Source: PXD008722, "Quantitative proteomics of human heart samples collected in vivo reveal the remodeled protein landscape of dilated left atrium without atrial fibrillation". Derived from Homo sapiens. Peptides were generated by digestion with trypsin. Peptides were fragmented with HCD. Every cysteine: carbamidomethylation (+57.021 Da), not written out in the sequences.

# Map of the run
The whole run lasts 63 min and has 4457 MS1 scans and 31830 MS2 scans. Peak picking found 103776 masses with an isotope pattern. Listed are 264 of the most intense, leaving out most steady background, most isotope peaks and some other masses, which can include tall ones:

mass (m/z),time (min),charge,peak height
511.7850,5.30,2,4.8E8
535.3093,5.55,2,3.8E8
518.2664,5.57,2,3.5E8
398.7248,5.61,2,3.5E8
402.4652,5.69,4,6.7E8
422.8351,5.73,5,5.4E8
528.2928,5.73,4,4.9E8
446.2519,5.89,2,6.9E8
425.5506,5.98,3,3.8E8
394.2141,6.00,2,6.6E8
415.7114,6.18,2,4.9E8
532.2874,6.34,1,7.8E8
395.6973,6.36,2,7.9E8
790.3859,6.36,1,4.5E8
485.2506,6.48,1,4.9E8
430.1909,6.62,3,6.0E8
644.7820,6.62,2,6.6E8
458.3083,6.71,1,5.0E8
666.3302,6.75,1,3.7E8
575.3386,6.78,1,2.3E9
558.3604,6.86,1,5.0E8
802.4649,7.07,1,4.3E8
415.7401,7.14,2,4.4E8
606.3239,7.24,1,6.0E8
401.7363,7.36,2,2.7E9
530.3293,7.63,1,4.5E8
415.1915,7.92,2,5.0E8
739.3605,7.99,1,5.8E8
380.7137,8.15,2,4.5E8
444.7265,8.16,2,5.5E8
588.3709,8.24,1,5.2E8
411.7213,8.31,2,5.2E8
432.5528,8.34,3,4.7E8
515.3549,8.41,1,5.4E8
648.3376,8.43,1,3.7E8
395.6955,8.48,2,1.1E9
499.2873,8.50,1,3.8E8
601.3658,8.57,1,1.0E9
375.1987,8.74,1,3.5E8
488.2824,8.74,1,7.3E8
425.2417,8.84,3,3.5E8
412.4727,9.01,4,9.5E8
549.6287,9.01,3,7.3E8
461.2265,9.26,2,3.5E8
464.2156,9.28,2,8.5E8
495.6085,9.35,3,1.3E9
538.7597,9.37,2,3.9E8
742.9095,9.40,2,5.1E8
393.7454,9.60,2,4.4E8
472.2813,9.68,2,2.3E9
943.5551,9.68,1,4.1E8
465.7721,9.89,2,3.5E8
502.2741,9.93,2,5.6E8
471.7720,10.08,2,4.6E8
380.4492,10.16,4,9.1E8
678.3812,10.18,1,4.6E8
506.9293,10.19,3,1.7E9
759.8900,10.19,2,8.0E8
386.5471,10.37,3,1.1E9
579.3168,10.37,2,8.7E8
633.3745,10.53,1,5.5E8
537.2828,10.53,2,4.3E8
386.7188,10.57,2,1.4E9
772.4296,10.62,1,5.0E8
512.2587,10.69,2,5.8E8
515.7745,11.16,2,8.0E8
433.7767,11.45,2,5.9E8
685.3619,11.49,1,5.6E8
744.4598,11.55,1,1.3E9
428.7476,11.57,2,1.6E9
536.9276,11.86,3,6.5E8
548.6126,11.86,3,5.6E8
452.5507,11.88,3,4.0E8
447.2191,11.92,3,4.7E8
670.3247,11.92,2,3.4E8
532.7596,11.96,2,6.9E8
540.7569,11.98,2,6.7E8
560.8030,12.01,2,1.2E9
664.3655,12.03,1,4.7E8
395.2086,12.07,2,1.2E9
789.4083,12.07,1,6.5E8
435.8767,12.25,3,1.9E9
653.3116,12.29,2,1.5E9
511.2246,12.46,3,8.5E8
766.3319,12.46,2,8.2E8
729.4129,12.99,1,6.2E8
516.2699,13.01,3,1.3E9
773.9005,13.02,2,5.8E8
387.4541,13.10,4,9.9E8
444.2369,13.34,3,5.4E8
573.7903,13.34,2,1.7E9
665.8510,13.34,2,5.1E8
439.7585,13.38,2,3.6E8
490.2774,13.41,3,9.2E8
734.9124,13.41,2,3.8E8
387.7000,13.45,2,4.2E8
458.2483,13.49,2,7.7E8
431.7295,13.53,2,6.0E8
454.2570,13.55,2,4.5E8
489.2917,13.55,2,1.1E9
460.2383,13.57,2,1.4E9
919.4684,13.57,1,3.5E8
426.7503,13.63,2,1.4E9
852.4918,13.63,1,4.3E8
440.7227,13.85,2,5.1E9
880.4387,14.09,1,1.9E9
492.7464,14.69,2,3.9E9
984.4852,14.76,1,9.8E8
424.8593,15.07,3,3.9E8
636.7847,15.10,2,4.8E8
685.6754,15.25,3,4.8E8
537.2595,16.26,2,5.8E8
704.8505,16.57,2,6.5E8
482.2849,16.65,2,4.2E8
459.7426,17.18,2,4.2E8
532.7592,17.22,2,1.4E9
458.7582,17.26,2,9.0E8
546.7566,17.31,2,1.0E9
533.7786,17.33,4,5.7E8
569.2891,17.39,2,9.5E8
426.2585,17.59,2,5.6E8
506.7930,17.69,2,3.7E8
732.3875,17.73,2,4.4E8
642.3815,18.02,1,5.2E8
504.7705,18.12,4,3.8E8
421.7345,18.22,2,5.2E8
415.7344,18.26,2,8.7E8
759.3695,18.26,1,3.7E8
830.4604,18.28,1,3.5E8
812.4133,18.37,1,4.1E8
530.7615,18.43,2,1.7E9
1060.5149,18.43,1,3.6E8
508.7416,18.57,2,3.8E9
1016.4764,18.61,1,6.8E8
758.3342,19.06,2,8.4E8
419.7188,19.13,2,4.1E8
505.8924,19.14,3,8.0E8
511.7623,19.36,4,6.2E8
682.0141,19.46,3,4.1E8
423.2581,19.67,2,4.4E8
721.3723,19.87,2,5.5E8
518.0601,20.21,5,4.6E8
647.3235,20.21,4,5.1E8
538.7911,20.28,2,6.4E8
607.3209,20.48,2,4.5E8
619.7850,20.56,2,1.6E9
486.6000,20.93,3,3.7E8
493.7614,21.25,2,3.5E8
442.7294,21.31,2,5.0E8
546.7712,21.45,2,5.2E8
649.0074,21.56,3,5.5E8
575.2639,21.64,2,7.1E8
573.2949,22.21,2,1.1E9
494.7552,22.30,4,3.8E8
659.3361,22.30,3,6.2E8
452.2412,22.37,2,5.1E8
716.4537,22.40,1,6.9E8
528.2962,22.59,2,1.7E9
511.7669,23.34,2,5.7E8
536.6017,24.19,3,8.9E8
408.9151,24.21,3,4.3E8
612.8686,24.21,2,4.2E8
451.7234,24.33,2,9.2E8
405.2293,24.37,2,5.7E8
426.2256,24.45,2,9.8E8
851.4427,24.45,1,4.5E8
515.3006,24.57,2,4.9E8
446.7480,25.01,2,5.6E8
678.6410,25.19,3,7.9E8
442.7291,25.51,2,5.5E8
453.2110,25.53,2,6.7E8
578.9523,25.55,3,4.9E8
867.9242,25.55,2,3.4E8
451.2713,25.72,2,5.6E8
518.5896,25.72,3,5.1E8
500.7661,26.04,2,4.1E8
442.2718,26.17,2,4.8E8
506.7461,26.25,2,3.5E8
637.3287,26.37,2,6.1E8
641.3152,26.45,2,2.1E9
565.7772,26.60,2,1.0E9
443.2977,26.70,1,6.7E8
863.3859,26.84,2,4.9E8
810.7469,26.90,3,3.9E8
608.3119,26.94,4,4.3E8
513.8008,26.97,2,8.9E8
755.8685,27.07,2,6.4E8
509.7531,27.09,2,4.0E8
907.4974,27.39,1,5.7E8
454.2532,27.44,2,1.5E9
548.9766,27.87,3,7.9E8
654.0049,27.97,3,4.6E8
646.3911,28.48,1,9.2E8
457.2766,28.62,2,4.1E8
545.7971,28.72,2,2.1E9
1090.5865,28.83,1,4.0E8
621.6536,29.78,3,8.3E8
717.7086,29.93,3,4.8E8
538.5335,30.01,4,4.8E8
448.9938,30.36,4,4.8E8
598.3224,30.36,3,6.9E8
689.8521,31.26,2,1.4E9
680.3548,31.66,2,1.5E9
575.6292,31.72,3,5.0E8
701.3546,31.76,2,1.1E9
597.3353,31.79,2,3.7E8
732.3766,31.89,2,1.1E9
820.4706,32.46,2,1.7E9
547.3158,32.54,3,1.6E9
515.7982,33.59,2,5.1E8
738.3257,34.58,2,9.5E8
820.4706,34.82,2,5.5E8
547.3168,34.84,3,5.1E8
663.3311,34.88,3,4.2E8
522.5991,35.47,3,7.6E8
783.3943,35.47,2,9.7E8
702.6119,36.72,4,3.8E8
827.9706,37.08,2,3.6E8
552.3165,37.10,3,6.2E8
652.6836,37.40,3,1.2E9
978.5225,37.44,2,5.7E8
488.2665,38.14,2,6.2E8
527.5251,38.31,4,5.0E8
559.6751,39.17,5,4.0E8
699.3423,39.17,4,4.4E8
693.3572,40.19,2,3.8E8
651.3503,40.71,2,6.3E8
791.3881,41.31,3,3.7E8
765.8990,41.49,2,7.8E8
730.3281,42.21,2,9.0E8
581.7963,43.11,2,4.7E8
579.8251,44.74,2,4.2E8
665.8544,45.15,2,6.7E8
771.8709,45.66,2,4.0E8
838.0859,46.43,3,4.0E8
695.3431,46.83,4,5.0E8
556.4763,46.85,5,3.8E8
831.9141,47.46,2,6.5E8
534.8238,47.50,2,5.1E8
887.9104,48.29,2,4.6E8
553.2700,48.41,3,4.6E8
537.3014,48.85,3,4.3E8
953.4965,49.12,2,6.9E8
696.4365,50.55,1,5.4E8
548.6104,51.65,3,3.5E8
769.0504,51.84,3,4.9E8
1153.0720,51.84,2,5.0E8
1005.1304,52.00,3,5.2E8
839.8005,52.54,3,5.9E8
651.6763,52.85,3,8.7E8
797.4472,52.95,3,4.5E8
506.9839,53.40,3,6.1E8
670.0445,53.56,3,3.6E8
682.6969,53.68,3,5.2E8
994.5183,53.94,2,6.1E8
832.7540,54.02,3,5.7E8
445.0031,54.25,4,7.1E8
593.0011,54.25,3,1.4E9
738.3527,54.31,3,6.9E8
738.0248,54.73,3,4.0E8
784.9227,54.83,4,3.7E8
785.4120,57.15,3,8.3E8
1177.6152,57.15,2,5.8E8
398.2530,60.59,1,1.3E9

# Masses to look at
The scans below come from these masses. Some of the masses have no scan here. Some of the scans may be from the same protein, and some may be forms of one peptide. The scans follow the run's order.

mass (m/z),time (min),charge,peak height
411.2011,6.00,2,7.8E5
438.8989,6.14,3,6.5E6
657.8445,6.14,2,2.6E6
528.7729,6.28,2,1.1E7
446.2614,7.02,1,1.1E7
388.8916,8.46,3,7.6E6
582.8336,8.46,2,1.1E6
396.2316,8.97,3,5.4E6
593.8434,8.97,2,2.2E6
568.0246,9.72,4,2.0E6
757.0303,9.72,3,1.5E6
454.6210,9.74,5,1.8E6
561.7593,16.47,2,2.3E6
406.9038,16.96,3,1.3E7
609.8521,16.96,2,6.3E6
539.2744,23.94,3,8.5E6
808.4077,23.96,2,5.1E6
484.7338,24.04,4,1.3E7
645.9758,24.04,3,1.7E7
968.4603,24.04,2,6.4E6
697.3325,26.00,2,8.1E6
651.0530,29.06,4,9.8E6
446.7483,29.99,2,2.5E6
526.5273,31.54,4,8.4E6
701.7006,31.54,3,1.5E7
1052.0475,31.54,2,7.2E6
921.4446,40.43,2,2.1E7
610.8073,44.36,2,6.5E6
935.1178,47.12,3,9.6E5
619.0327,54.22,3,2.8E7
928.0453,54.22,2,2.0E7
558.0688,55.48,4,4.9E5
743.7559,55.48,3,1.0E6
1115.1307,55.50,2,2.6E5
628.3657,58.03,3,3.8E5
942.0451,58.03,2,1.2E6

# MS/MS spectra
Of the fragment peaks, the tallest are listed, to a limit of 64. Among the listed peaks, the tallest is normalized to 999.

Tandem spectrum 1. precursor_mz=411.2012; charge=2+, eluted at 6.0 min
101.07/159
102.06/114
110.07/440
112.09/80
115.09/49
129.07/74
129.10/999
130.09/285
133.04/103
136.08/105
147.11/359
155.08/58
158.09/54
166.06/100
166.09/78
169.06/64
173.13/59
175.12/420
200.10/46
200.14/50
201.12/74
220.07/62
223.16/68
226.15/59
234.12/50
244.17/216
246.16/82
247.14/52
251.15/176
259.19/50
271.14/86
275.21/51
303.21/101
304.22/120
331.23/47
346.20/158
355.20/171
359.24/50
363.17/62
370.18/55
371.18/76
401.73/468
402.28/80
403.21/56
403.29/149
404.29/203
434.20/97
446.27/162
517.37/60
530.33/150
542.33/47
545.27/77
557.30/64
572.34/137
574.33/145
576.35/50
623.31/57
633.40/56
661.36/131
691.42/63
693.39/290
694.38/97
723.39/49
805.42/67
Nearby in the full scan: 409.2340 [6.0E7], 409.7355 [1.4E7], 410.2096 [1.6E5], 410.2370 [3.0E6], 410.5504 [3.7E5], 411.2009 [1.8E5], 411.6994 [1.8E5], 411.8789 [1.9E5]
Explained peaks: 175.12 = y1; 246.16 = y2; 359.24 = y3; 446.27 = y4; 574.33 = y5; 661.36 = y6; 158.09 = y1-NH3; 557.30 = y5-NH3; 133.04 = a1; 220.07 = a2; 101.07 = imm(Q); 112.09 = imm(R-NH3)
Candidates, best first:
* CSQSLAR (confident, 99%)

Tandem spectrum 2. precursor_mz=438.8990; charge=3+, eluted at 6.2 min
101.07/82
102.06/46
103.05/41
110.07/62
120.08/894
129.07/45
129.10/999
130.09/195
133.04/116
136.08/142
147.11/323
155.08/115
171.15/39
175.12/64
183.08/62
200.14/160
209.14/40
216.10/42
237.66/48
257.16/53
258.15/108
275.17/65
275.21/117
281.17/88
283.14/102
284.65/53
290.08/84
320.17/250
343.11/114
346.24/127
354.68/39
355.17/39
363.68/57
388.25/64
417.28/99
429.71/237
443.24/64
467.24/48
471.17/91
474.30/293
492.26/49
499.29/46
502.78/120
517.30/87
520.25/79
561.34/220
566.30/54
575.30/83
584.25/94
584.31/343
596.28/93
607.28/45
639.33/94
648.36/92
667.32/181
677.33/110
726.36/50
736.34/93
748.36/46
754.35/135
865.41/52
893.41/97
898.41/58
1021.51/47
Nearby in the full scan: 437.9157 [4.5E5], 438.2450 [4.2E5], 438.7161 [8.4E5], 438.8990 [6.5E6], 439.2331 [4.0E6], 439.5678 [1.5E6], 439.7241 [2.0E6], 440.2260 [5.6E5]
Explained peaks: 147.11 = y1; 275.21 = y2; 346.24 = y3; 417.28 = y4; 209.14 = y4 2+; 474.30 = y5; 237.66 = y5 2+; 561.34 = y6; 281.17 = y6 2+; 648.36 = y7; 502.78 = y10 2+; 584.31 = y11 2+; 467.24 = b3; 596.28 = b4; 667.32 = b5; 754.35 = b6; 898.41 = b8; 129.10 = y1-H2O; 130.09 = y1-NH3; 575.30 = y11-H2O 2+; 736.34 = b6-H2O; 283.14 = a2; 639.33 = a5; 726.36 = a6; 101.07 = GA-CO internal; 129.07 = GA internal; 200.14 = AK internal; 216.10 = SGA internal; 520.25 = YREA internal; 102.06 = imm(E); 120.08 = imm(F); 136.08 = imm(Y)
Candidates, best first:
* FYREASSGAAKK (confident, 99%)

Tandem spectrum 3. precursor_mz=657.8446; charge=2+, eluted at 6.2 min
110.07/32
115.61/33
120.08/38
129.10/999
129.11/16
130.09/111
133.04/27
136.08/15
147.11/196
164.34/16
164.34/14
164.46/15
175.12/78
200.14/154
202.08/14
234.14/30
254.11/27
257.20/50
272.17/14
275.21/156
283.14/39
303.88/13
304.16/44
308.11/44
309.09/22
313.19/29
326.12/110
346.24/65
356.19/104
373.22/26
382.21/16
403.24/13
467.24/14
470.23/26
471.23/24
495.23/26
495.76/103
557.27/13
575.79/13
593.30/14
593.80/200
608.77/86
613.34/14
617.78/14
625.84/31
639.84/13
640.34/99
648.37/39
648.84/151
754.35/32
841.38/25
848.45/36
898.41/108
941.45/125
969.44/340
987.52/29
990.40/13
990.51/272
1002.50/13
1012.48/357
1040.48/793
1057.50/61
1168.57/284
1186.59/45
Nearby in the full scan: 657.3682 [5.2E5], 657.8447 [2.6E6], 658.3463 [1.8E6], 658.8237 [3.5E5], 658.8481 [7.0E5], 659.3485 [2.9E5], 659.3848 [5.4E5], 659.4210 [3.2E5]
Same neutral mass as scan 2, at another charge and at about the same time. The peaks in common include scan 2's b3, b6, b8, y1, y2, y3 and y7.
Explained peaks: 147.11 = y1; 275.21 = y2; 346.24 = y3; 648.37 = y7; 848.45 = y9; 467.24 = b3; 754.35 = b6; 841.38 = b7; 898.41 = b8; 969.44 = b9; 1040.48 = b10; 1168.57 = b11; 129.10 = y1-H2O; 130.09 = y1-NH3; 257.20 = y2-H2O; 987.52 = y10-NH3; 575.79 = b11-H2O 2+; 283.14 = a2; 941.45 = a9; 1012.48 = a10; 648.84 = parent-H2O 2+; 200.14 = AK internal; 120.08 = imm(F); 136.08 = imm(Y)
Candidates, best first:
* FYREASSGAAKK (confident, 99%)

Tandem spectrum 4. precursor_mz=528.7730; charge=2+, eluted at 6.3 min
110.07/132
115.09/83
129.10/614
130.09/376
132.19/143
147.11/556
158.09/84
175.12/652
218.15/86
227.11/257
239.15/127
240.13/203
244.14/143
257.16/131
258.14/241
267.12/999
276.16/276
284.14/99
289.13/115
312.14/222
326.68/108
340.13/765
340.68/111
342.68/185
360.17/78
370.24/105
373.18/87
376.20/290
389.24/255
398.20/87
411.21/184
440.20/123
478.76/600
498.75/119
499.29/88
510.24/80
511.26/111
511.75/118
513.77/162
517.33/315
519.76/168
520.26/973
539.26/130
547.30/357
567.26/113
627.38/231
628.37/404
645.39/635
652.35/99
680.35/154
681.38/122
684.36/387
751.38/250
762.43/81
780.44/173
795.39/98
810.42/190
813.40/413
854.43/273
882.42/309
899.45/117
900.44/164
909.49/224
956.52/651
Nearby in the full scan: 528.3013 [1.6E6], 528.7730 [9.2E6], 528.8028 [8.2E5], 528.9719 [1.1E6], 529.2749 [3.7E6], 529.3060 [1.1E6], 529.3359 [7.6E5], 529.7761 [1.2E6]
Explained peaks: 175.12 = y1; 547.30 = y5; 684.36 = y6; 342.68 = y6 2+; 813.40 = y7; 244.14 = b2; 373.18 = b3; 510.24 = b4; 567.26 = b5; 680.35 = b6; 340.68 = b6 2+; 751.38 = b7; 376.20 = b7 2+; 882.42 = b8; 158.09 = y1-NH3; 289.13 = y2-NH3; 360.17 = y3-NH3; 795.39 = y7-H2O; 398.20 = y7-H2O 2+; 227.11 = b2-NH3; 539.26 = a5; 652.35 = a6; 854.43 = a8; 519.76 = parent-H2O 2+; 520.26 = parent-NH3 2+; 110.07 = imm(H)
Candidates, best first:
* SREHGIAMR (confident, 99%)

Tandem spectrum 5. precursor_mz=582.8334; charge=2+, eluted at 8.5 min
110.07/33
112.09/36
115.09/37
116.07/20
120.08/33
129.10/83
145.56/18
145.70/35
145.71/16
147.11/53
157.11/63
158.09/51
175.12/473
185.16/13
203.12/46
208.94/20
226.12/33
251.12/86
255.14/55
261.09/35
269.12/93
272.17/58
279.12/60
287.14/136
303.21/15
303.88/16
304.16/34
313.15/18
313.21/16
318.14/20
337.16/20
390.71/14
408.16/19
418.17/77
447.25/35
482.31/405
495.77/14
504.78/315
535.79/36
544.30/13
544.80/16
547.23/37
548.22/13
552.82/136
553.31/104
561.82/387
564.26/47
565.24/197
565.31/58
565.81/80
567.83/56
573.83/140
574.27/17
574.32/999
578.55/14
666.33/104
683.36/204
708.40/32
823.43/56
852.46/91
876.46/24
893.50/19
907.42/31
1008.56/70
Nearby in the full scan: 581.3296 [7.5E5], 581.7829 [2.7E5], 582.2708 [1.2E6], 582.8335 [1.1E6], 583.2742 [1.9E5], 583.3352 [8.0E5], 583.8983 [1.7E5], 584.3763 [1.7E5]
Explained peaks: 175.12 = y1; 272.17 = y2; 482.31 = y4; 708.40 = y6; 852.46 = y8; 1008.56 = y9; 504.78 = y9 2+; 313.21 = b2; 683.36 = b6; 390.71 = b7 2+; 893.50 = b8; 447.25 = b8 2+; 495.77 = b9 2+; 157.11 = y1-H2O; 158.09 = y1-NH3; 255.14 = y2-NH3; 666.33 = b6-NH3; 573.83 = parent-H2O 2+; 574.32 = parent-NH3 2+; 112.09 = imm(R-NH3)
Candidates, best first:
* RRGSPEPLPR (confident, 99%)

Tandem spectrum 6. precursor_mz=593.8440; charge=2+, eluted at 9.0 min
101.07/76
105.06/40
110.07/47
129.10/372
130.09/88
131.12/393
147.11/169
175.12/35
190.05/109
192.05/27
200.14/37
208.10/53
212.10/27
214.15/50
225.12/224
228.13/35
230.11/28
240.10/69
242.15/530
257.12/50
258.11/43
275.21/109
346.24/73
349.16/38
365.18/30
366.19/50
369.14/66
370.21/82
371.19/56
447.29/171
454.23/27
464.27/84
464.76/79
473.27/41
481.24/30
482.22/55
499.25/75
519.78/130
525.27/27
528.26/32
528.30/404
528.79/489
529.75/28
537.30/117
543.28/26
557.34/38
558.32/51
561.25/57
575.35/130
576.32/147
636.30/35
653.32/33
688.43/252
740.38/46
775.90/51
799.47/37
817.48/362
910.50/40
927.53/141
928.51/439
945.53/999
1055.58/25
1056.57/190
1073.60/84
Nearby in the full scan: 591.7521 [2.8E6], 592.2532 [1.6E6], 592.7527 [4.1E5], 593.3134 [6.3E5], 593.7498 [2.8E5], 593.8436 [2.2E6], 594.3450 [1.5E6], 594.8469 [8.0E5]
Explained peaks: 147.11 = y1; 275.21 = y2; 346.24 = y3; 447.29 = y4; 575.35 = y5; 688.43 = y6; 817.48 = y7; 945.53 = y8; 473.27 = y8 2+; 1073.60 = y9; 537.30 = y9 2+; 242.15 = b2; 370.21 = b3; 499.25 = b4; 129.10 = y1-H2O; 130.09 = y1-NH3; 557.34 = y5-H2O; 558.32 = y5-NH3; 799.47 = y7-H2O; 927.53 = y8-H2O; 928.51 = y8-NH3; 464.27 = y8-H2O 2+; 464.76 = y8-NH3 2+; 1055.58 = y9-H2O; 1056.57 = y9-NH3; 528.30 = y9-H2O 2+; 528.79 = y9-NH3 2+; 225.12 = b2-NH3; 481.24 = b4-H2O; 482.22 = b4-NH3; 214.15 = a2; 200.14 = AK internal; 212.10 = QT-H2O internal; 230.11 = QT internal; 240.10 = QE-H2O internal; 257.12 = QQ internal; 258.11 = QE internal; 371.19 = QEL internal; 101.07 = imm(Q)
Candidates, best first:
* IQQELQTAKK (confident, 99%)

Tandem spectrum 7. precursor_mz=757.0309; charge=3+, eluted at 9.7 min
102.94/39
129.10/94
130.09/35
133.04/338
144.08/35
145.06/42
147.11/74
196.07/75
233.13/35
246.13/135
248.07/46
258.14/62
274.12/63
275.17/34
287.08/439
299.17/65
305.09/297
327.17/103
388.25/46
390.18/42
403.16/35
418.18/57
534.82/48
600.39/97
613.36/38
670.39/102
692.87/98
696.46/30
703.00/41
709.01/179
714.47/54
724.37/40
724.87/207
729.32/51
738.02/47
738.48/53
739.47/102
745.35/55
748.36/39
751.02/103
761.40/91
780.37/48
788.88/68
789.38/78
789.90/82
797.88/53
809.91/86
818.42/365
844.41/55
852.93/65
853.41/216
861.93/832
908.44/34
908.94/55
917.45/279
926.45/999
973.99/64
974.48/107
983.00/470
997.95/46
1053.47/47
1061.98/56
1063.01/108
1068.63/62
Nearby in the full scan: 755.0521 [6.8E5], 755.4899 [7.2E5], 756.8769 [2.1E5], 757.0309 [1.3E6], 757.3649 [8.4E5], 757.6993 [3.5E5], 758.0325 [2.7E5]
Explained peaks: 147.11 = y1; 275.17 = y2; 388.25 = y3; 613.36 = y5; 670.39 = y6; 1068.63 = y9; 534.82 = y9 2+; 692.87 = y12 2+; 761.40 = y13 2+; 789.90 = y14 2+; 818.42 = y15 2+; 861.93 = y16 2+; 926.45 = y17 2+; 983.00 = y18 2+; 1063.01 = y19 2+; 709.01 = y19 3+; 738.02 = y20 3+; 145.06 = b2; 305.09 = b3; 418.18 = b4; 997.95 = b19 2+; 1061.98 = b20 2+; 129.10 = y1-H2O; 130.09 = y1-NH3; 258.14 = y2-NH3; 809.91 = y15-NH3 2+; 852.93 = y16-H2O 2+; 853.41 = y16-NH3 2+; 917.45 = y17-H2O 2+; 973.99 = y18-H2O 2+; 974.48 = y18-NH3 2+; 287.08 = b3-H2O; 1053.47 = b20-NH3 2+; 390.18 = a4; 751.02 = parent-H2O 3+; 246.13 = CL-CO internal; 248.07 = SC internal; 274.12 = CL internal; 403.16 = CLE internal; 133.04 = imm(C(cam))
Candidates, best first:
* GSCLESGGHSNDRNKGPQLQK (confident, 99%)

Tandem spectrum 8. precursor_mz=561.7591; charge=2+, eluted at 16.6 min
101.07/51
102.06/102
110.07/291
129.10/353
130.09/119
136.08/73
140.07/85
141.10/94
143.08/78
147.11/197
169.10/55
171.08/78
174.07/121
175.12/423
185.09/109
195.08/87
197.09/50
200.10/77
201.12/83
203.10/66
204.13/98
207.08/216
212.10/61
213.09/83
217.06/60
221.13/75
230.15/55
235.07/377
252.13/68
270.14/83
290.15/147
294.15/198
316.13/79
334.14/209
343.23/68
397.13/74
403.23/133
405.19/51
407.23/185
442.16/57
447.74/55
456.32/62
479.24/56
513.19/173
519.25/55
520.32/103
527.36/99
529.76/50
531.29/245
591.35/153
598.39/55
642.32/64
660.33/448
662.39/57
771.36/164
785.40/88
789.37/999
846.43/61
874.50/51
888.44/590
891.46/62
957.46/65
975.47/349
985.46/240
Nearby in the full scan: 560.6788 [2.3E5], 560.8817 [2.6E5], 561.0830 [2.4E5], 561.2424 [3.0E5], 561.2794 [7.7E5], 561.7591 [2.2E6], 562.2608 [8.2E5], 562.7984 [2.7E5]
Explained peaks: 175.12 = y1; 290.15 = y2; 403.23 = y3; 531.29 = y4; 660.33 = y5; 789.37 = y6; 888.44 = y7; 975.47 = y8; 235.07 = b2; 334.14 = b3; 642.32 = y5-H2O; 771.36 = y6-H2O; 957.46 = y8-H2O; 479.24 = y8-H2O 2+; 171.08 = b2-CH4SO; 217.06 = b2-H2O; 270.14 = b3-CH4SO; 316.13 = b3-H2O; 207.08 = a2; 529.76 = parent-CH4SO 2+; 101.07 = imm(Q); 102.06 = imm(E)
Candidates, best first:
* M(ox)SVEEQIDR (confident, 99%)

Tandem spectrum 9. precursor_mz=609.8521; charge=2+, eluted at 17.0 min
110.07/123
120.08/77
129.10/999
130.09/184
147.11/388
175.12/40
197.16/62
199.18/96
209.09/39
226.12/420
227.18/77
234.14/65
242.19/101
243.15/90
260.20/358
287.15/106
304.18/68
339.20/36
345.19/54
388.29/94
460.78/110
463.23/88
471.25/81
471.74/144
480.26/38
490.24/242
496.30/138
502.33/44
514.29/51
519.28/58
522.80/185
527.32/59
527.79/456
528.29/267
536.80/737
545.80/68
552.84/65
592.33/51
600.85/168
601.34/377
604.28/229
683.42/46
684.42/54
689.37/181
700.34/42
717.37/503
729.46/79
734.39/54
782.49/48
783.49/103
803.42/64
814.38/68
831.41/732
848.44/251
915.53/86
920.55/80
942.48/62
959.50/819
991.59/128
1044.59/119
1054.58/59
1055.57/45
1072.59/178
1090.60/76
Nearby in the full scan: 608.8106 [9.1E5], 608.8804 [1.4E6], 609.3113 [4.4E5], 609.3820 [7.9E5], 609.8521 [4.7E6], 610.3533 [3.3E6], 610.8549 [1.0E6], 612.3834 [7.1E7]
Explained peaks: 147.11 = y1; 260.20 = y2; 388.29 = y3; 502.33 = y4; 729.46 = y6; 915.53 = y8; 304.18 = b2; 490.24 = b4; 604.28 = b5; 717.37 = b6; 831.41 = b7; 959.50 = b8; 480.26 = b8 2+; 1072.59 = b9; 536.80 = b9 2+; 129.10 = y1-H2O; 130.09 = y1-NH3; 242.19 = y2-H2O; 287.15 = b2-NH3; 700.34 = b6-NH3; 814.38 = b7-NH3; 942.48 = b8-NH3; 471.25 = b8-H2O 2+; 471.74 = b8-NH3 2+; 1054.58 = b9-H2O; 1055.57 = b9-NH3; 527.79 = b9-H2O 2+; 528.29 = b9-NH3 2+; 689.37 = a6; 803.42 = a7; 1044.59 = a9; 600.85 = parent-H2O 2+; 601.34 = parent-NH3 2+; 243.15 = NK internal; 120.08 = imm(F)
Candidates, best first:
* FRADNLNKLK (confident, 99%)

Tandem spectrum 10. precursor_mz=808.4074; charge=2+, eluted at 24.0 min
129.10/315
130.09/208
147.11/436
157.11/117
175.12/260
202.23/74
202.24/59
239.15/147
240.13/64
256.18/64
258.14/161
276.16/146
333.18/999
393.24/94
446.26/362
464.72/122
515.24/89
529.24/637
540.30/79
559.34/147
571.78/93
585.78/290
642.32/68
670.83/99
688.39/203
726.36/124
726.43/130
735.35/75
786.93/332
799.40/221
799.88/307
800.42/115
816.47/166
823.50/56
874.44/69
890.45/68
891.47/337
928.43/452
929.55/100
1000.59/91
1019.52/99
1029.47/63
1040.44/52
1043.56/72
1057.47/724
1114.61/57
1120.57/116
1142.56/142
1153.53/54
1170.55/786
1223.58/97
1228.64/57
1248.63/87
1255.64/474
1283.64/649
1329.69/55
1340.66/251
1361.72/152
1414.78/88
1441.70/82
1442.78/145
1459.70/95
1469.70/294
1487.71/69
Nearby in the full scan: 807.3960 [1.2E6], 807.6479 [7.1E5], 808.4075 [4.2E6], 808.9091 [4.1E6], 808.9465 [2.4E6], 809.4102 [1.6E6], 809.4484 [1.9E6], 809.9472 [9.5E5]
Explained peaks: 147.11 = y1; 276.16 = y2; 333.18 = y3; 446.26 = y4; 559.34 = y5; 688.39 = y6; 890.45 = y8; 1223.58 = y11; 1459.70 = y13; 393.24 = b3; 540.30 = b4; 726.36 = b6; 928.43 = b8; 464.72 = b8 2+; 1057.47 = b9; 529.24 = b9 2+; 1170.55 = b10; 585.78 = b10 2+; 1283.64 = b11; 642.32 = b11 2+; 1340.66 = b12; 670.83 = b12 2+; 1469.70 = b13; 735.35 = b13 2+; 129.10 = y1-H2O; 130.09 = y1-NH3; 258.14 = y2-H2O; 1441.70 = y13-H2O; 1040.44 = b9-NH3; 1153.53 = b10-NH3; 1029.47 = a9; 1142.56 = a10; 1255.64 = a11; 799.40 = parent-H2O 2+
Candidates, best first:
* RHVFGESDELIGQ(deam)K (confident, 98%)

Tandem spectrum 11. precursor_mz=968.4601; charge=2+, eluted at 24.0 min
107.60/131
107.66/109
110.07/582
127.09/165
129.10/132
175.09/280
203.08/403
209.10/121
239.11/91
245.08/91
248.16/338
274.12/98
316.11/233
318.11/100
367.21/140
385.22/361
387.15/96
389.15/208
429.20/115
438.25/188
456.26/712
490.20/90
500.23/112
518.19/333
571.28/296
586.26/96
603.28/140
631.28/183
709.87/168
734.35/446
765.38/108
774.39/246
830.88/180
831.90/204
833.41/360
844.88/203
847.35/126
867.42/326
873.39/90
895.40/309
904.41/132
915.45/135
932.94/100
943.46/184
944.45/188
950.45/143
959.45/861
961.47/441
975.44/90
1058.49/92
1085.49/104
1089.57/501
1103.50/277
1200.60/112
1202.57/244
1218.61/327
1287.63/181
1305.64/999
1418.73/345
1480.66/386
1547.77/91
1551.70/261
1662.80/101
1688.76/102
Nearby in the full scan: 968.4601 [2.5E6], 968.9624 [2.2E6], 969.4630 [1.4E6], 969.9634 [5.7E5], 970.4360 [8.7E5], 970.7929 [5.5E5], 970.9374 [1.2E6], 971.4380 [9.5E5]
Explained peaks: 248.16 = y2; 385.22 = y3; 456.26 = y4; 571.28 = y5; 734.35 = y6; 833.41 = y7; 961.47 = y8; 1089.57 = y9; 1218.61 = y10; 1305.64 = y11; 1418.73 = y12; 709.87 = y12 2+; 1547.77 = y13; 774.39 = y13 2+; 1662.80 = y14; 831.90 = y14 2+; 867.42 = y15 2+; 932.94 = y16 2+; 203.08 = b2; 274.12 = b3; 389.15 = b4; 518.19 = b5; 631.28 = b6; 847.35 = b8; 975.44 = b9; 1103.50 = b10; 1202.57 = b11; 1480.66 = b13; 1551.70 = b14; 1688.76 = b15; 844.88 = b15 2+; 895.40 = b16 2+; 129.10 = y1-H2O; 367.21 = y3-H2O; 438.25 = y4-H2O; 943.46 = y8-H2O; 944.45 = y8-NH3; 1200.60 = y10-H2O; 1287.63 = y11-H2O; 765.38 = y13-H2O 2+; 1085.49 = b10-H2O; 175.09 = a2; 490.20 = a5; 603.28 = a6; 959.45 = parent-H2O 2+; 209.10 = AH internal; 239.11 = HT internal; 245.08 = DE internal; 316.11 = ADE internal; 318.11 = MAD internal; 429.20 = ADEL internal; 110.07 = imm(H)
Candidates, best first:
* AMADELSEKQVYDAHTK (confident, 99%)

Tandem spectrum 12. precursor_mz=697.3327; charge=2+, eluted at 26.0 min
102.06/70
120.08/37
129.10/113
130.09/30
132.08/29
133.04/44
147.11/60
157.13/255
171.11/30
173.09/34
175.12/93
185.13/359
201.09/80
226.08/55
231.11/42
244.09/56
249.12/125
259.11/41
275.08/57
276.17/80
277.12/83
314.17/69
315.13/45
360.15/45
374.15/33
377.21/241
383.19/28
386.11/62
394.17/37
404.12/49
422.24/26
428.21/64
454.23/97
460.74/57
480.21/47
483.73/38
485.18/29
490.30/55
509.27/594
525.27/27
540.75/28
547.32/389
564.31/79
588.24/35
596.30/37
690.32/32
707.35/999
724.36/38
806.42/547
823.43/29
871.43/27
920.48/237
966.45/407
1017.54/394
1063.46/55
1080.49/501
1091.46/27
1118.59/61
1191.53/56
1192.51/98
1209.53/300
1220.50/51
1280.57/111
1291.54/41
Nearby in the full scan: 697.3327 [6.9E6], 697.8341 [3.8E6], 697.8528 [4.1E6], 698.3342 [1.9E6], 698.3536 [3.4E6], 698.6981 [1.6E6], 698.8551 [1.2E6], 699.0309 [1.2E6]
Explained peaks: 175.12 = y1; 276.17 = y2; 377.21 = y3; 490.30 = y4; 547.32 = y5; 707.35 = y6; 806.42 = y7; 966.45 = y8; 483.73 = y8 2+; 1080.49 = y9; 540.75 = y9 2+; 1209.53 = y10; 1280.57 = y11; 185.13 = b2; 314.17 = b3; 428.21 = b4; 588.24 = b5; 690.32 = y6-NH3; 1063.46 = y9-NH3; 1191.53 = y10-H2O; 1192.51 = y10-NH3; 157.13 = a2; 171.11 = GL internal; 173.09 = AE-CO internal; 201.09 = AE internal; 226.08 = EN-H2O internal; 244.09 = EN internal; 275.08 = NC internal; 315.13 = AEN internal; 374.15 = NCV internal; 386.11 = ENC-H2O internal; 404.12 = ENC internal; 102.06 = imm(E); 133.04 = imm(C(cam))
Candidates, best first:
* LAENCVCGLTTR (confident, 99%)

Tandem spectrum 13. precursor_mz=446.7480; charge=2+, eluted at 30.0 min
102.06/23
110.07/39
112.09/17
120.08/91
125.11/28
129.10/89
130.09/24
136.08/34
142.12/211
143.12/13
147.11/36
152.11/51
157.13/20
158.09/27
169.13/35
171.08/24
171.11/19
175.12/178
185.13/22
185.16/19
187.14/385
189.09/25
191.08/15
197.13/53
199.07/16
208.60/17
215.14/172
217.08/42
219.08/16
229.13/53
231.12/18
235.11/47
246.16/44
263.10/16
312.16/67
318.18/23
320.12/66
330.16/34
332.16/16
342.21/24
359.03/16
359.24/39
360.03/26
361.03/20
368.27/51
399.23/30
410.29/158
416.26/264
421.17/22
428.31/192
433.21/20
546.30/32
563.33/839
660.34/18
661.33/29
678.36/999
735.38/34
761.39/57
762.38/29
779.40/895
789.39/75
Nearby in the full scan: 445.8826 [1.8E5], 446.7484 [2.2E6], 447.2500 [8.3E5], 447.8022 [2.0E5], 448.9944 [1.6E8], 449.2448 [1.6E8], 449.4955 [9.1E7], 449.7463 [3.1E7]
Explained peaks: 175.12 = y1; 246.16 = y2; 359.24 = y3; 416.26 = y4; 563.33 = y5; 678.36 = y6; 779.40 = y7; 215.14 = b2; 330.16 = b3; 158.09 = y1-NH3; 229.13 = y2-NH3; 342.21 = y3-NH3; 399.23 = y4-NH3; 546.30 = y5-NH3; 660.34 = y6-H2O; 661.33 = y6-NH3; 761.39 = y7-H2O; 762.38 = y7-NH3; 197.13 = b2-H2O; 312.16 = b3-H2O; 187.14 = a2; 143.12 = GL-CO internal; 157.13 = LA-CO internal; 171.11 = GL internal; 185.13 = LA internal; 189.09 = TD-CO internal; 199.07 = TD-H2O internal; 217.08 = TD internal; 235.11 = DF-CO internal; 263.10 = DF internal; 318.18 = FGL internal; 320.12 = DFG internal; 421.17 = TDFG internal; 433.21 = DFGL internal; 112.09 = imm(R-NH3); 120.08 = imm(F)
Candidates, best first:
* ITDFGLAR (confident, 99%)

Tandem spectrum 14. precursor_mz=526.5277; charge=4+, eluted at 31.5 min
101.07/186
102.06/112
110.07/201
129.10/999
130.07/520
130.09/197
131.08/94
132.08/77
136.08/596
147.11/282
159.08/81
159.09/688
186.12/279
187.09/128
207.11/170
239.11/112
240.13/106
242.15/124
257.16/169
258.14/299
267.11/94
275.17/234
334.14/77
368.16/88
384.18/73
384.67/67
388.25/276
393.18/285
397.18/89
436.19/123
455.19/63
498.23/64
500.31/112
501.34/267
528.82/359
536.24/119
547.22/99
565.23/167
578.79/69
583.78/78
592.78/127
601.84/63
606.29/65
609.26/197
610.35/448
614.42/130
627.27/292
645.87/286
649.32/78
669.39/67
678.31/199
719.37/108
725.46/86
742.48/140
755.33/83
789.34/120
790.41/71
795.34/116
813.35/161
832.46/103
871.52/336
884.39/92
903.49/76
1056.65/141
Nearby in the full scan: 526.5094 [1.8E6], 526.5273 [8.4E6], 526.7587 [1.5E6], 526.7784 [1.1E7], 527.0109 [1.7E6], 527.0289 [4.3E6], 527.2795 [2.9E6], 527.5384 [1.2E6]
Explained peaks: 147.11 = y1; 275.17 = y2; 388.25 = y3; 501.34 = y4; 614.42 = y5; 742.48 = y6; 871.52 = y7; 500.31 = y8 2+; 1056.65 = y9; 528.82 = y9 2+; 610.35 = y10 2+; 645.87 = y11 2+; 159.08 = b2; 397.18 = b4; 627.27 = b6; 813.35 = b7; 884.39 = b8; 129.10 = y1-H2O; 130.09 = y1-NH3; 257.16 = y2-H2O; 258.14 = y2-NH3; 601.84 = y10-NH3 2+; 609.26 = b6-H2O; 795.34 = b7-H2O; 131.08 = a2; 186.12 = GK internal; 239.11 = TH internal; 242.15 = QI internal; 267.11 = HE internal; 368.16 = THE internal; 455.19 = STHE internal; 101.07 = imm(Q); 102.06 = imm(E); 110.07 = imm(H); 136.08 = imm(Y); 159.09 = imm(W)
Candidates, best first:
* ASTHETWAYGKEQILLQK (confident, 99%)

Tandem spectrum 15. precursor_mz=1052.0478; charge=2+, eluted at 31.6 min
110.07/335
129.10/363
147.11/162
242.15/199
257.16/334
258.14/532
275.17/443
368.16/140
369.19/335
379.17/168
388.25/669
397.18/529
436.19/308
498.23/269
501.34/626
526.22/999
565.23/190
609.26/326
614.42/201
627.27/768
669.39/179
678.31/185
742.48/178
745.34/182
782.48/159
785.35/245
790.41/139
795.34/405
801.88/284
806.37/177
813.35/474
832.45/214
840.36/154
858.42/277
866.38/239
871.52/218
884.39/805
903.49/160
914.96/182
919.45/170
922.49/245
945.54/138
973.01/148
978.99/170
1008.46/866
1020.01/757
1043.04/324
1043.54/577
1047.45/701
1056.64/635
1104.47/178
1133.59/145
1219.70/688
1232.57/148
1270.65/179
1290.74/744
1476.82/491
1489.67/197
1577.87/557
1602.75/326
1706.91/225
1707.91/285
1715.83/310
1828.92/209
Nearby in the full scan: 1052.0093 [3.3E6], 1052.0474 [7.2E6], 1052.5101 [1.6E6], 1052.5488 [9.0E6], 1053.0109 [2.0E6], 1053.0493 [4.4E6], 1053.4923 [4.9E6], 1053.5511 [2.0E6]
Same neutral mass as scan 14, in a different charge state and at about the same time. Recurring here: scan 14's y1, y2, y3, y4, y5, y6, y7 and y9.
Explained peaks: 147.11 = y1; 275.17 = y2; 388.25 = y3; 501.34 = y4; 614.42 = y5; 742.48 = y6; 871.52 = y7; 1056.64 = y9; 1219.70 = y10; 1290.74 = y11; 1476.82 = y12; 1577.87 = y13; 1706.91 = y14; 922.49 = y15 2+; 973.01 = y16 2+; 397.18 = b4; 526.22 = b5; 627.27 = b6; 813.35 = b7; 884.39 = b8; 1047.45 = b9; 1104.47 = b10; 1232.57 = b11; 1489.67 = b13; 745.34 = b13 2+; 1602.75 = b14; 801.88 = b14 2+; 1715.83 = b15; 858.42 = b15 2+; 1828.92 = b16; 914.96 = b16 2+; 978.99 = b17 2+; 129.10 = y1-H2O; 257.16 = y2-H2O; 258.14 = y2-NH3; 379.17 = b4-H2O; 609.26 = b6-H2O; 795.34 = b7-H2O; 866.38 = b8-H2O; 369.19 = a4; 498.23 = a5; 785.35 = a7; 1043.04 = parent-H2O 2+; 1043.54 = parent-NH3 2+; 242.15 = QI internal; 368.16 = THE internal; 110.07 = imm(H); 1707.91 = y14 iso1
Candidates, best first:
* ASTHETWAYGKEQILLQK (confident, 99%)

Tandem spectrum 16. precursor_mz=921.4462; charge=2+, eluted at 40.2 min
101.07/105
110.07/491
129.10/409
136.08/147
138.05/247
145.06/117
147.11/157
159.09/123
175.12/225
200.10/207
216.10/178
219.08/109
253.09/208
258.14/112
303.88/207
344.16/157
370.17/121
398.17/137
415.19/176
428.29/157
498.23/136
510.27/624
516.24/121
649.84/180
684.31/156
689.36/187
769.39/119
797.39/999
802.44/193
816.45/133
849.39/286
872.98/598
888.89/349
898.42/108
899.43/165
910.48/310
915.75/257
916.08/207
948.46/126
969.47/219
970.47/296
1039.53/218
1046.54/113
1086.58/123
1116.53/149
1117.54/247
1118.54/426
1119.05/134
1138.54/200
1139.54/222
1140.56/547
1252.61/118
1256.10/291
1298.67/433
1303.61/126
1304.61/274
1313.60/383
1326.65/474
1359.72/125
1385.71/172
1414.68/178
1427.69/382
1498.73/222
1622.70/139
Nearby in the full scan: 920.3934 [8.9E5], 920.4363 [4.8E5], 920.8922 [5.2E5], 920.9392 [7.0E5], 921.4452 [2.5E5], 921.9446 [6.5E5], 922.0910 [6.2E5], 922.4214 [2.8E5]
Explained peaks: 147.11 = y1; 510.27 = y4; 797.39 = y6; 910.48 = y7; 1039.53 = y8; 1140.56 = y9; 1326.65 = y10; 1427.69 = y11; 1498.73 = y12; 145.06 = b2; 216.10 = b3; 344.16 = b4; 415.19 = b5; 516.24 = b6; 129.10 = y1-H2O; 258.14 = y2-H2O; 398.17 = b5-NH3; 498.23 = b6-H2O; 684.31 = b7-H2O; 101.07 = imm(Q); 110.07 = imm(H); 159.09 = imm(W)
Candidates, best first:
* SGAQATWTELPW(kyn)PHEK (fairly confident, 90%)

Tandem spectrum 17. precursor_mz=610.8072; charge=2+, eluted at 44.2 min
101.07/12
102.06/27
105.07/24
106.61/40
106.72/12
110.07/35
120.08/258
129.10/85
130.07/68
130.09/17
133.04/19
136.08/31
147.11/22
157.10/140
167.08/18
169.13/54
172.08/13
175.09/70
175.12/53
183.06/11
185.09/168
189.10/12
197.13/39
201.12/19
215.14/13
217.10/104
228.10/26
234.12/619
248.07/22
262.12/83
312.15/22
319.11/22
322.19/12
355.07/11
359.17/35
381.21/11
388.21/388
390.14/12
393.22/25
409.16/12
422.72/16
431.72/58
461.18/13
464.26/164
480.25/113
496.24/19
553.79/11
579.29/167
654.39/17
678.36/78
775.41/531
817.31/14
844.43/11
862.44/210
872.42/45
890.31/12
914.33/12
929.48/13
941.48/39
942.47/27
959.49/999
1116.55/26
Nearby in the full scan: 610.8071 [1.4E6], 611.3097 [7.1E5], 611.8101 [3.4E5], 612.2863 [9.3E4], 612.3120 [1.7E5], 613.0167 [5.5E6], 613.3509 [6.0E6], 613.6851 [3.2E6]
Explained peaks: 175.12 = y1; 322.19 = y2; 393.22 = y3; 464.26 = y4; 579.29 = y5; 678.36 = y6; 775.41 = y7; 388.21 = y7 2+; 862.44 = y8; 431.72 = y8 2+; 959.49 = y9; 480.25 = y9 2+; 553.79 = y10 2+; 262.12 = b2; 359.17 = b3; 844.43 = y8-H2O; 422.72 = y8-H2O 2+; 941.48 = y9-H2O; 942.47 = y9-NH3; 234.12 = a2; 157.10 = PS-CO internal; 167.08 = PS-H2O internal; 169.13 = PV-CO internal; 185.09 = PS internal; 197.13 = PV internal; 312.15 = PVD internal; 381.21 = PSPV internal; 496.24 = PSPVD internal; 120.08 = imm(F)
Candidates, best first:
* NFPSPVDAAFR (confident, 99%)

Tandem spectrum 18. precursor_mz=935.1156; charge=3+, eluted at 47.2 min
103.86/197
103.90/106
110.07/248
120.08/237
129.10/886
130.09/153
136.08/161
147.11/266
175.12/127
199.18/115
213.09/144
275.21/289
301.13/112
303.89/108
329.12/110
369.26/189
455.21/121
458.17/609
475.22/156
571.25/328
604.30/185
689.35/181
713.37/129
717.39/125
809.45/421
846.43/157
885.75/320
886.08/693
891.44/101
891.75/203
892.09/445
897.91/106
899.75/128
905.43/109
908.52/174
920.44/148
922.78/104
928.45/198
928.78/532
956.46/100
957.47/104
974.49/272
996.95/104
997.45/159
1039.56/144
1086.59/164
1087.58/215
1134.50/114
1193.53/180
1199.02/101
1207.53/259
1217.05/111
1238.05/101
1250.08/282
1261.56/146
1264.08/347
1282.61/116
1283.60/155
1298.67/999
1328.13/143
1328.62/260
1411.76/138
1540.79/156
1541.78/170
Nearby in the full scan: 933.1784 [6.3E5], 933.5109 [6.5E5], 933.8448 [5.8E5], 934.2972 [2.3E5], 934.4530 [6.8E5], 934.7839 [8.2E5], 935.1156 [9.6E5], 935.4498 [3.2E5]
Explained peaks: 147.11 = y1; 604.30 = y6; 717.39 = y7; 846.43 = y8; 974.49 = y9; 1087.58 = y10; 1541.78 = y14; 956.46 = b7; 1261.56 = b10; 1328.62 = b23 2+; 129.10 = y1-H2O; 130.09 = y1-NH3; 957.47 = y9-NH3; 996.95 = y18-NH3 2+; 199.18 = a2; 928.78 = parent-H2O 3+; 455.21 = PDLE internal; 136.08 = imm(Y); 997.45 = y18-NH3 2+ iso1
Candidates, best first:
* LLCDKYYM(ox)ASPDLEIQEINAANSK at M+1 (fairly confident, 90%)

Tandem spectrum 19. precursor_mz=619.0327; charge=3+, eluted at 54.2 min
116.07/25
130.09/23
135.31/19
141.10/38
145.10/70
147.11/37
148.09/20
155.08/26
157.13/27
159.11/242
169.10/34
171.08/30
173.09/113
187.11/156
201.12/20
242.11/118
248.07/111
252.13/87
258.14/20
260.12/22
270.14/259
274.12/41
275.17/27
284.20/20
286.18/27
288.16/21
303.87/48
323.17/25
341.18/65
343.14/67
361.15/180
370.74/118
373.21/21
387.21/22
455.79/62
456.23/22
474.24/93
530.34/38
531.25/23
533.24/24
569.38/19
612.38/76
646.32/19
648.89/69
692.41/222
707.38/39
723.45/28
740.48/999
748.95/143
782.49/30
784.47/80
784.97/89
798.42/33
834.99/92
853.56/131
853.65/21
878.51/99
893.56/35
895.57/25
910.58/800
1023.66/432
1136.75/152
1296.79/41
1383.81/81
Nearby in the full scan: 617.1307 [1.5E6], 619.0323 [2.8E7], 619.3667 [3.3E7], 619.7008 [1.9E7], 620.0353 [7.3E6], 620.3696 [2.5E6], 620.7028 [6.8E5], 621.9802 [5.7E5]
Explained peaks: 147.11 = y1; 275.17 = y2; 530.34 = y4; 740.48 = y6; 370.74 = y6 2+; 853.56 = y7; 910.58 = y8; 455.79 = y8 2+; 1023.66 = y9; 1136.75 = y10; 1296.79 = y11; 648.89 = y11 2+; 1383.81 = y12; 692.41 = y12 2+; 748.95 = y13 2+; 784.47 = y14 2+; 834.99 = y15 2+; 878.51 = y16 2+; 187.11 = b2; 288.16 = b3; 130.09 = y1-NH3; 258.14 = y2-NH3; 723.45 = y6-NH3; 893.56 = y8-NH3; 169.10 = b2-H2O; 270.14 = b3-H2O; 341.18 = b4-H2O; 159.11 = a2; 145.10 = TA-CO internal; 155.08 = TA-H2O internal; 173.09 = TA internal; 201.12 = LS internal; 242.11 = STA-H2O internal; 248.07 = SC internal; 260.12 = STA internal; 274.12 = CL internal; 284.20 = LLG internal; 286.18 = TAL internal; 343.14 = LSC-H2O internal; 361.15 = LSC internal; 373.21 = STAL internal; 387.21 = CLL internal; 474.24 = LSCL internal; 784.97 = y14 2+ iso1
Candidates, best first:
* VSTALSCLLGLPLRVQK (confident, 99%)

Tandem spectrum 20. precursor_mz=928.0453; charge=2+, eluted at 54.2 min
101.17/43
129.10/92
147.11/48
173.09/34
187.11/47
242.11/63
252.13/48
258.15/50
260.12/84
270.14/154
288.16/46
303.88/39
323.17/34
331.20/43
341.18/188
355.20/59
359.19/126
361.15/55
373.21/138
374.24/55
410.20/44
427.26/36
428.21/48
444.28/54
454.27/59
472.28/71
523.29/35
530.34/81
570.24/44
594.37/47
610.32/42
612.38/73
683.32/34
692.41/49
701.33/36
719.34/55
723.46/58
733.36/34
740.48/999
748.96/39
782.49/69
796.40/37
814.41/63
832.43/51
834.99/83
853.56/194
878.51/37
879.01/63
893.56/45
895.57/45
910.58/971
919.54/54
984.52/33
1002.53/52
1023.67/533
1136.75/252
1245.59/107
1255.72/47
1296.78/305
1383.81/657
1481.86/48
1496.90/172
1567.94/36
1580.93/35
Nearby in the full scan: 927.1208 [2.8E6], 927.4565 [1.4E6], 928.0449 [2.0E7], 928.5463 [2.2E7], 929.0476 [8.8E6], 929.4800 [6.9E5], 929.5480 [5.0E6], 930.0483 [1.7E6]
Same neutral mass as scan 19, at another charge and at about the same time. Shared peaks include that scan's y9, y10, y11, y12, y12 2+, y13 2+, y15 2+ and y16 2+.
Explained peaks: 147.11 = y1; 374.24 = y3; 530.34 = y4; 740.48 = y6; 853.56 = y7; 910.58 = y8; 1023.67 = y9; 1136.75 = y10; 1296.78 = y11; 1383.81 = y12; 692.41 = y12 2+; 1496.90 = y13; 748.96 = y13 2+; 1567.94 = y14; 834.99 = y15 2+; 878.51 = y16 2+; 187.11 = b2; 288.16 = b3; 359.19 = b4; 472.28 = b5; 719.34 = b7; 832.43 = b8; 1002.53 = b10; 1481.86 = b14; 1580.93 = b15; 129.10 = y1-H2O; 258.15 = y2-NH3; 723.46 = y6-NH3; 893.56 = y8-NH3; 270.14 = b3-H2O; 341.18 = b4-H2O; 454.27 = b5-H2O; 701.33 = b7-H2O; 814.41 = b8-H2O; 984.52 = b10-H2O; 331.20 = a4; 444.28 = a5; 919.54 = parent-NH3 2+; 173.09 = TA internal; 242.11 = STA-H2O internal; 260.12 = STA internal; 361.15 = LSC internal; 373.21 = STAL internal; 594.37 = PLRVQ internal; 879.01 = y16 2+ iso1
Candidates, best first:
* VSTALSCLLGLPLRVQK (confident, 99%)

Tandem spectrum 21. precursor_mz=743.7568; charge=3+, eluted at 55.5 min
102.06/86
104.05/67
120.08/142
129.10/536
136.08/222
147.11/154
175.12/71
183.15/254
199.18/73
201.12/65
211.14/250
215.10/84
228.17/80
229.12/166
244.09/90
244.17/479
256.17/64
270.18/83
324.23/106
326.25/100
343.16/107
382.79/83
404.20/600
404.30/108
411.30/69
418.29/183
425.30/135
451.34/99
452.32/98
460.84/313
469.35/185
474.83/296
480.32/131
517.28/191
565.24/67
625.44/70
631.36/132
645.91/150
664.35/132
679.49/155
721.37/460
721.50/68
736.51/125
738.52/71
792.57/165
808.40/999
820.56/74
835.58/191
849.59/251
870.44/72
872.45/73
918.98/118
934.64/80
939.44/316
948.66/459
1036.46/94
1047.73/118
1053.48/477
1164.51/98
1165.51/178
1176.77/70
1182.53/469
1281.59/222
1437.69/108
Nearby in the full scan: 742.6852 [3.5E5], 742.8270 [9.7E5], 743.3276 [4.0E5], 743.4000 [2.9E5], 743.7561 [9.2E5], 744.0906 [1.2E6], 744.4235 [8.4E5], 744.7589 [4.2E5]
Explained peaks: 147.11 = y1; 244.17 = y2; 404.20 = y3; 517.28 = y4; 664.35 = y5; 721.37 = y6; 808.40 = y7; 939.44 = y8; 1053.48 = y9; 1182.53 = y10; 1281.59 = y11; 1437.69 = y13; 228.17 = b2; 469.35 = b4; 679.49 = b6; 792.57 = b7; 849.59 = b8; 425.30 = b8 2+; 948.66 = b9; 474.83 = b9 2+; 1047.73 = b10; 1176.77 = b11; 645.91 = b12 2+; 129.10 = y1-H2O; 1036.46 = y9-NH3; 1164.51 = y10-H2O; 1165.51 = y10-NH3; 872.45 = y16-NH3 2+; 211.14 = b2-NH3; 451.34 = b4-H2O; 452.32 = b4-NH3; 201.12 = VE-CO internal; 229.12 = VE internal; 244.09 = EN internal; 256.17 = GVV internal; 270.18 = IGV internal; 324.23 = LPI internal; 343.16 = VEN internal; 480.32 = PIIGV internal; 102.06 = imm(E); 104.05 = imm(M); 120.08 = imm(F)
Candidates, best first:
* KVKLPIIGVVENMSGFICPK (confident, 99%)

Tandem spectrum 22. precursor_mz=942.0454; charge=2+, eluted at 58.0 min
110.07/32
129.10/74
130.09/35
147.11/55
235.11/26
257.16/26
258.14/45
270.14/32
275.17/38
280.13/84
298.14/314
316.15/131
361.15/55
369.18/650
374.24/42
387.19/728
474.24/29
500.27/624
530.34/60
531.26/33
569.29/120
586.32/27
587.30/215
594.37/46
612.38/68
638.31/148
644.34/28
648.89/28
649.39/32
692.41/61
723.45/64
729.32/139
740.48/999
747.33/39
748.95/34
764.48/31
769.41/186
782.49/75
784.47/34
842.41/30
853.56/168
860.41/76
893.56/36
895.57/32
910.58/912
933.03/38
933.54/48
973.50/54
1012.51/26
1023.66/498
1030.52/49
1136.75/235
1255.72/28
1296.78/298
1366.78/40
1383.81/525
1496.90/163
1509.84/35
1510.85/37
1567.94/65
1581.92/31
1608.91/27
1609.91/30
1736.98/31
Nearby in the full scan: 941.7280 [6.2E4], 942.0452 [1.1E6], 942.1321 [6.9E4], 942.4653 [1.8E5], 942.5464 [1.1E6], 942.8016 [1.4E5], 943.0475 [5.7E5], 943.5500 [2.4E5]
Against scan 19, the neutral mass is about 28.00 Da heavier. The peaks in common include scan 19's y9, y10, y11, y11 2+, y12, y12 2+, y13 2+ and y14 2+. Shifted by that mass: that scan's b3 to 316.15.
Explained peaks: 147.11 = y1; 275.17 = y2; 374.24 = y3; 530.34 = y4; 740.48 = y6; 853.56 = y7; 910.58 = y8; 1023.66 = y9; 1136.75 = y10; 1296.78 = y11; 648.89 = y11 2+; 1383.81 = y12; 692.41 = y12 2+; 1496.90 = y13; 748.95 = y13 2+; 1567.94 = y14; 784.47 = y14 2+; 316.15 = b3; 387.19 = b4; 500.27 = b5; 587.30 = b6; 747.33 = b7; 860.41 = b8; 973.50 = b9; 1030.52 = b10; 1509.84 = b14; 1608.91 = b15; 1736.98 = b16; 129.10 = y1-H2O; 130.09 = y1-NH3; 257.16 = y2-H2O; 258.14 = y2-NH3; 723.45 = y6-NH3; 893.56 = y8-NH3; 1366.78 = y12-NH3; 298.14 = b3-H2O; 369.18 = b4-H2O; 569.29 = b6-H2O; 729.32 = b7-H2O; 842.41 = b8-H2O; 1012.51 = b10-H2O; 933.03 = parent-H2O 2+; 361.15 = LSC internal; 474.24 = LSCL internal; 594.37 = PLRVQ internal; 649.39 = y11 2+ iso1; 933.54 = parent-H2O 2+ iso1; 1510.85 = b14 iso1; 1609.91 = b15 iso1
Candidates, best first:
* (fo)-VSTALSCLLGLPLRVQK (fairly confident, 90%)

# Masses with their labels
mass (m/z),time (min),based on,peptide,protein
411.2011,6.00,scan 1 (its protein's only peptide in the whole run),CSQSLAR,NOTCH3 (rests on one peptide)
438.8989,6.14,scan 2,FYREASSGAAKK,COL6A1
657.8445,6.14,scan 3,FYREASSGAAKK,COL6A1
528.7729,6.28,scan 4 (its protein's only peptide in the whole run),SREHGIAMR,CMC2 (rests on one peptide)
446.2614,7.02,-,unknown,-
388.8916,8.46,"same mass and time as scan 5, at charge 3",RRGSPEPLPR,PERM1
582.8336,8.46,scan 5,RRGSPEPLPR,PERM1
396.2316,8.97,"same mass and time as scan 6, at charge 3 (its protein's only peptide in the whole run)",IQQELQTAKK,CHMP4A (rests on one peptide)
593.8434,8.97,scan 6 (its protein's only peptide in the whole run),IQQELQTAKK,CHMP4A (rests on one peptide)
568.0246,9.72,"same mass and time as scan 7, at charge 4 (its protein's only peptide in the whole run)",GSCLESGGHSNDRNKGPQLQK,Uncharacterized protein FLJ45252 (Q6ZSR9) (rests on one peptide)
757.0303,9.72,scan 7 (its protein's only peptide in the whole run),GSCLESGGHSNDRNKGPQLQK,Uncharacterized protein FLJ45252 (Q6ZSR9) (rests on one peptide)
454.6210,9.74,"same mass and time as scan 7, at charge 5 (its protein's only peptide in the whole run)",GSCLESGGHSNDRNKGPQLQK,Uncharacterized protein FLJ45252 (Q6ZSR9) (rests on one peptide)
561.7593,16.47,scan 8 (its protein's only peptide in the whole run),M(ox)SVEEQIDR,PLEKHA6 (rests on one peptide)
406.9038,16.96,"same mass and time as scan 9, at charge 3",FRADNLNKLK,SARS1
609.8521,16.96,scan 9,FRADNLNKLK,SARS1
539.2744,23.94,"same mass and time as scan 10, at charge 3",RHVFGESDELIGQ(deam)K,TPI1
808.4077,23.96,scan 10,RHVFGESDELIGQ(deam)K,TPI1
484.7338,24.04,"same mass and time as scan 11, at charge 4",AMADELSEKQVYDAHTK,CAV1
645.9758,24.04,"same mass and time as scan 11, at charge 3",AMADELSEKQVYDAHTK,CAV1
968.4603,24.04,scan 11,AMADELSEKQVYDAHTK,CAV1
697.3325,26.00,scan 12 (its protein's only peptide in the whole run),LAENCVCGLTTR,PLIN5 (rests on one peptide)
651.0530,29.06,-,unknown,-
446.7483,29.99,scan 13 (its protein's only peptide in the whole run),ITDFGLAR,MAP3K10 (or a close relative) (rests on one peptide)
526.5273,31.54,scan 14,ASTHETWAYGKEQILLQK,ACTN2
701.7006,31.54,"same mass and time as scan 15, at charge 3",ASTHETWAYGKEQILLQK,ACTN2
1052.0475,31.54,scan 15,ASTHETWAYGKEQILLQK,ACTN2
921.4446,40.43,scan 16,SGAQATWTELPW(kyn)PHEK,HPX
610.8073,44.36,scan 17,NFPSPVDAAFR,HPX
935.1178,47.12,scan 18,LLCDKYYM(ox)ASPDLEIQEINAANSK at M+1,PDK2
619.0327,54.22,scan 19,VSTALSCLLGLPLRVQK,RTCA
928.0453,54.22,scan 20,VSTALSCLLGLPLRVQK,RTCA
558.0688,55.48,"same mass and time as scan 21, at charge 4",KVKLPIIGVVENMSGFICPK,NUBP1
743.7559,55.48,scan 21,KVKLPIIGVVENMSGFICPK,NUBP1
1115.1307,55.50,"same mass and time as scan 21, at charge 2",KVKLPIIGVVENMSGFICPK,NUBP1
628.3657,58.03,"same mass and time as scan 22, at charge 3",(fo)-VSTALSCLLGLPLRVQK,RTCA
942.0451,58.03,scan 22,(fo)-VSTALSCLLGLPLRVQK,RTCA

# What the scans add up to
- Scans 16 and 17: 2 peptides of Hemopexin (HPX, P02790). These scans cover residues 92-102 and 387-402 of its 462 residues.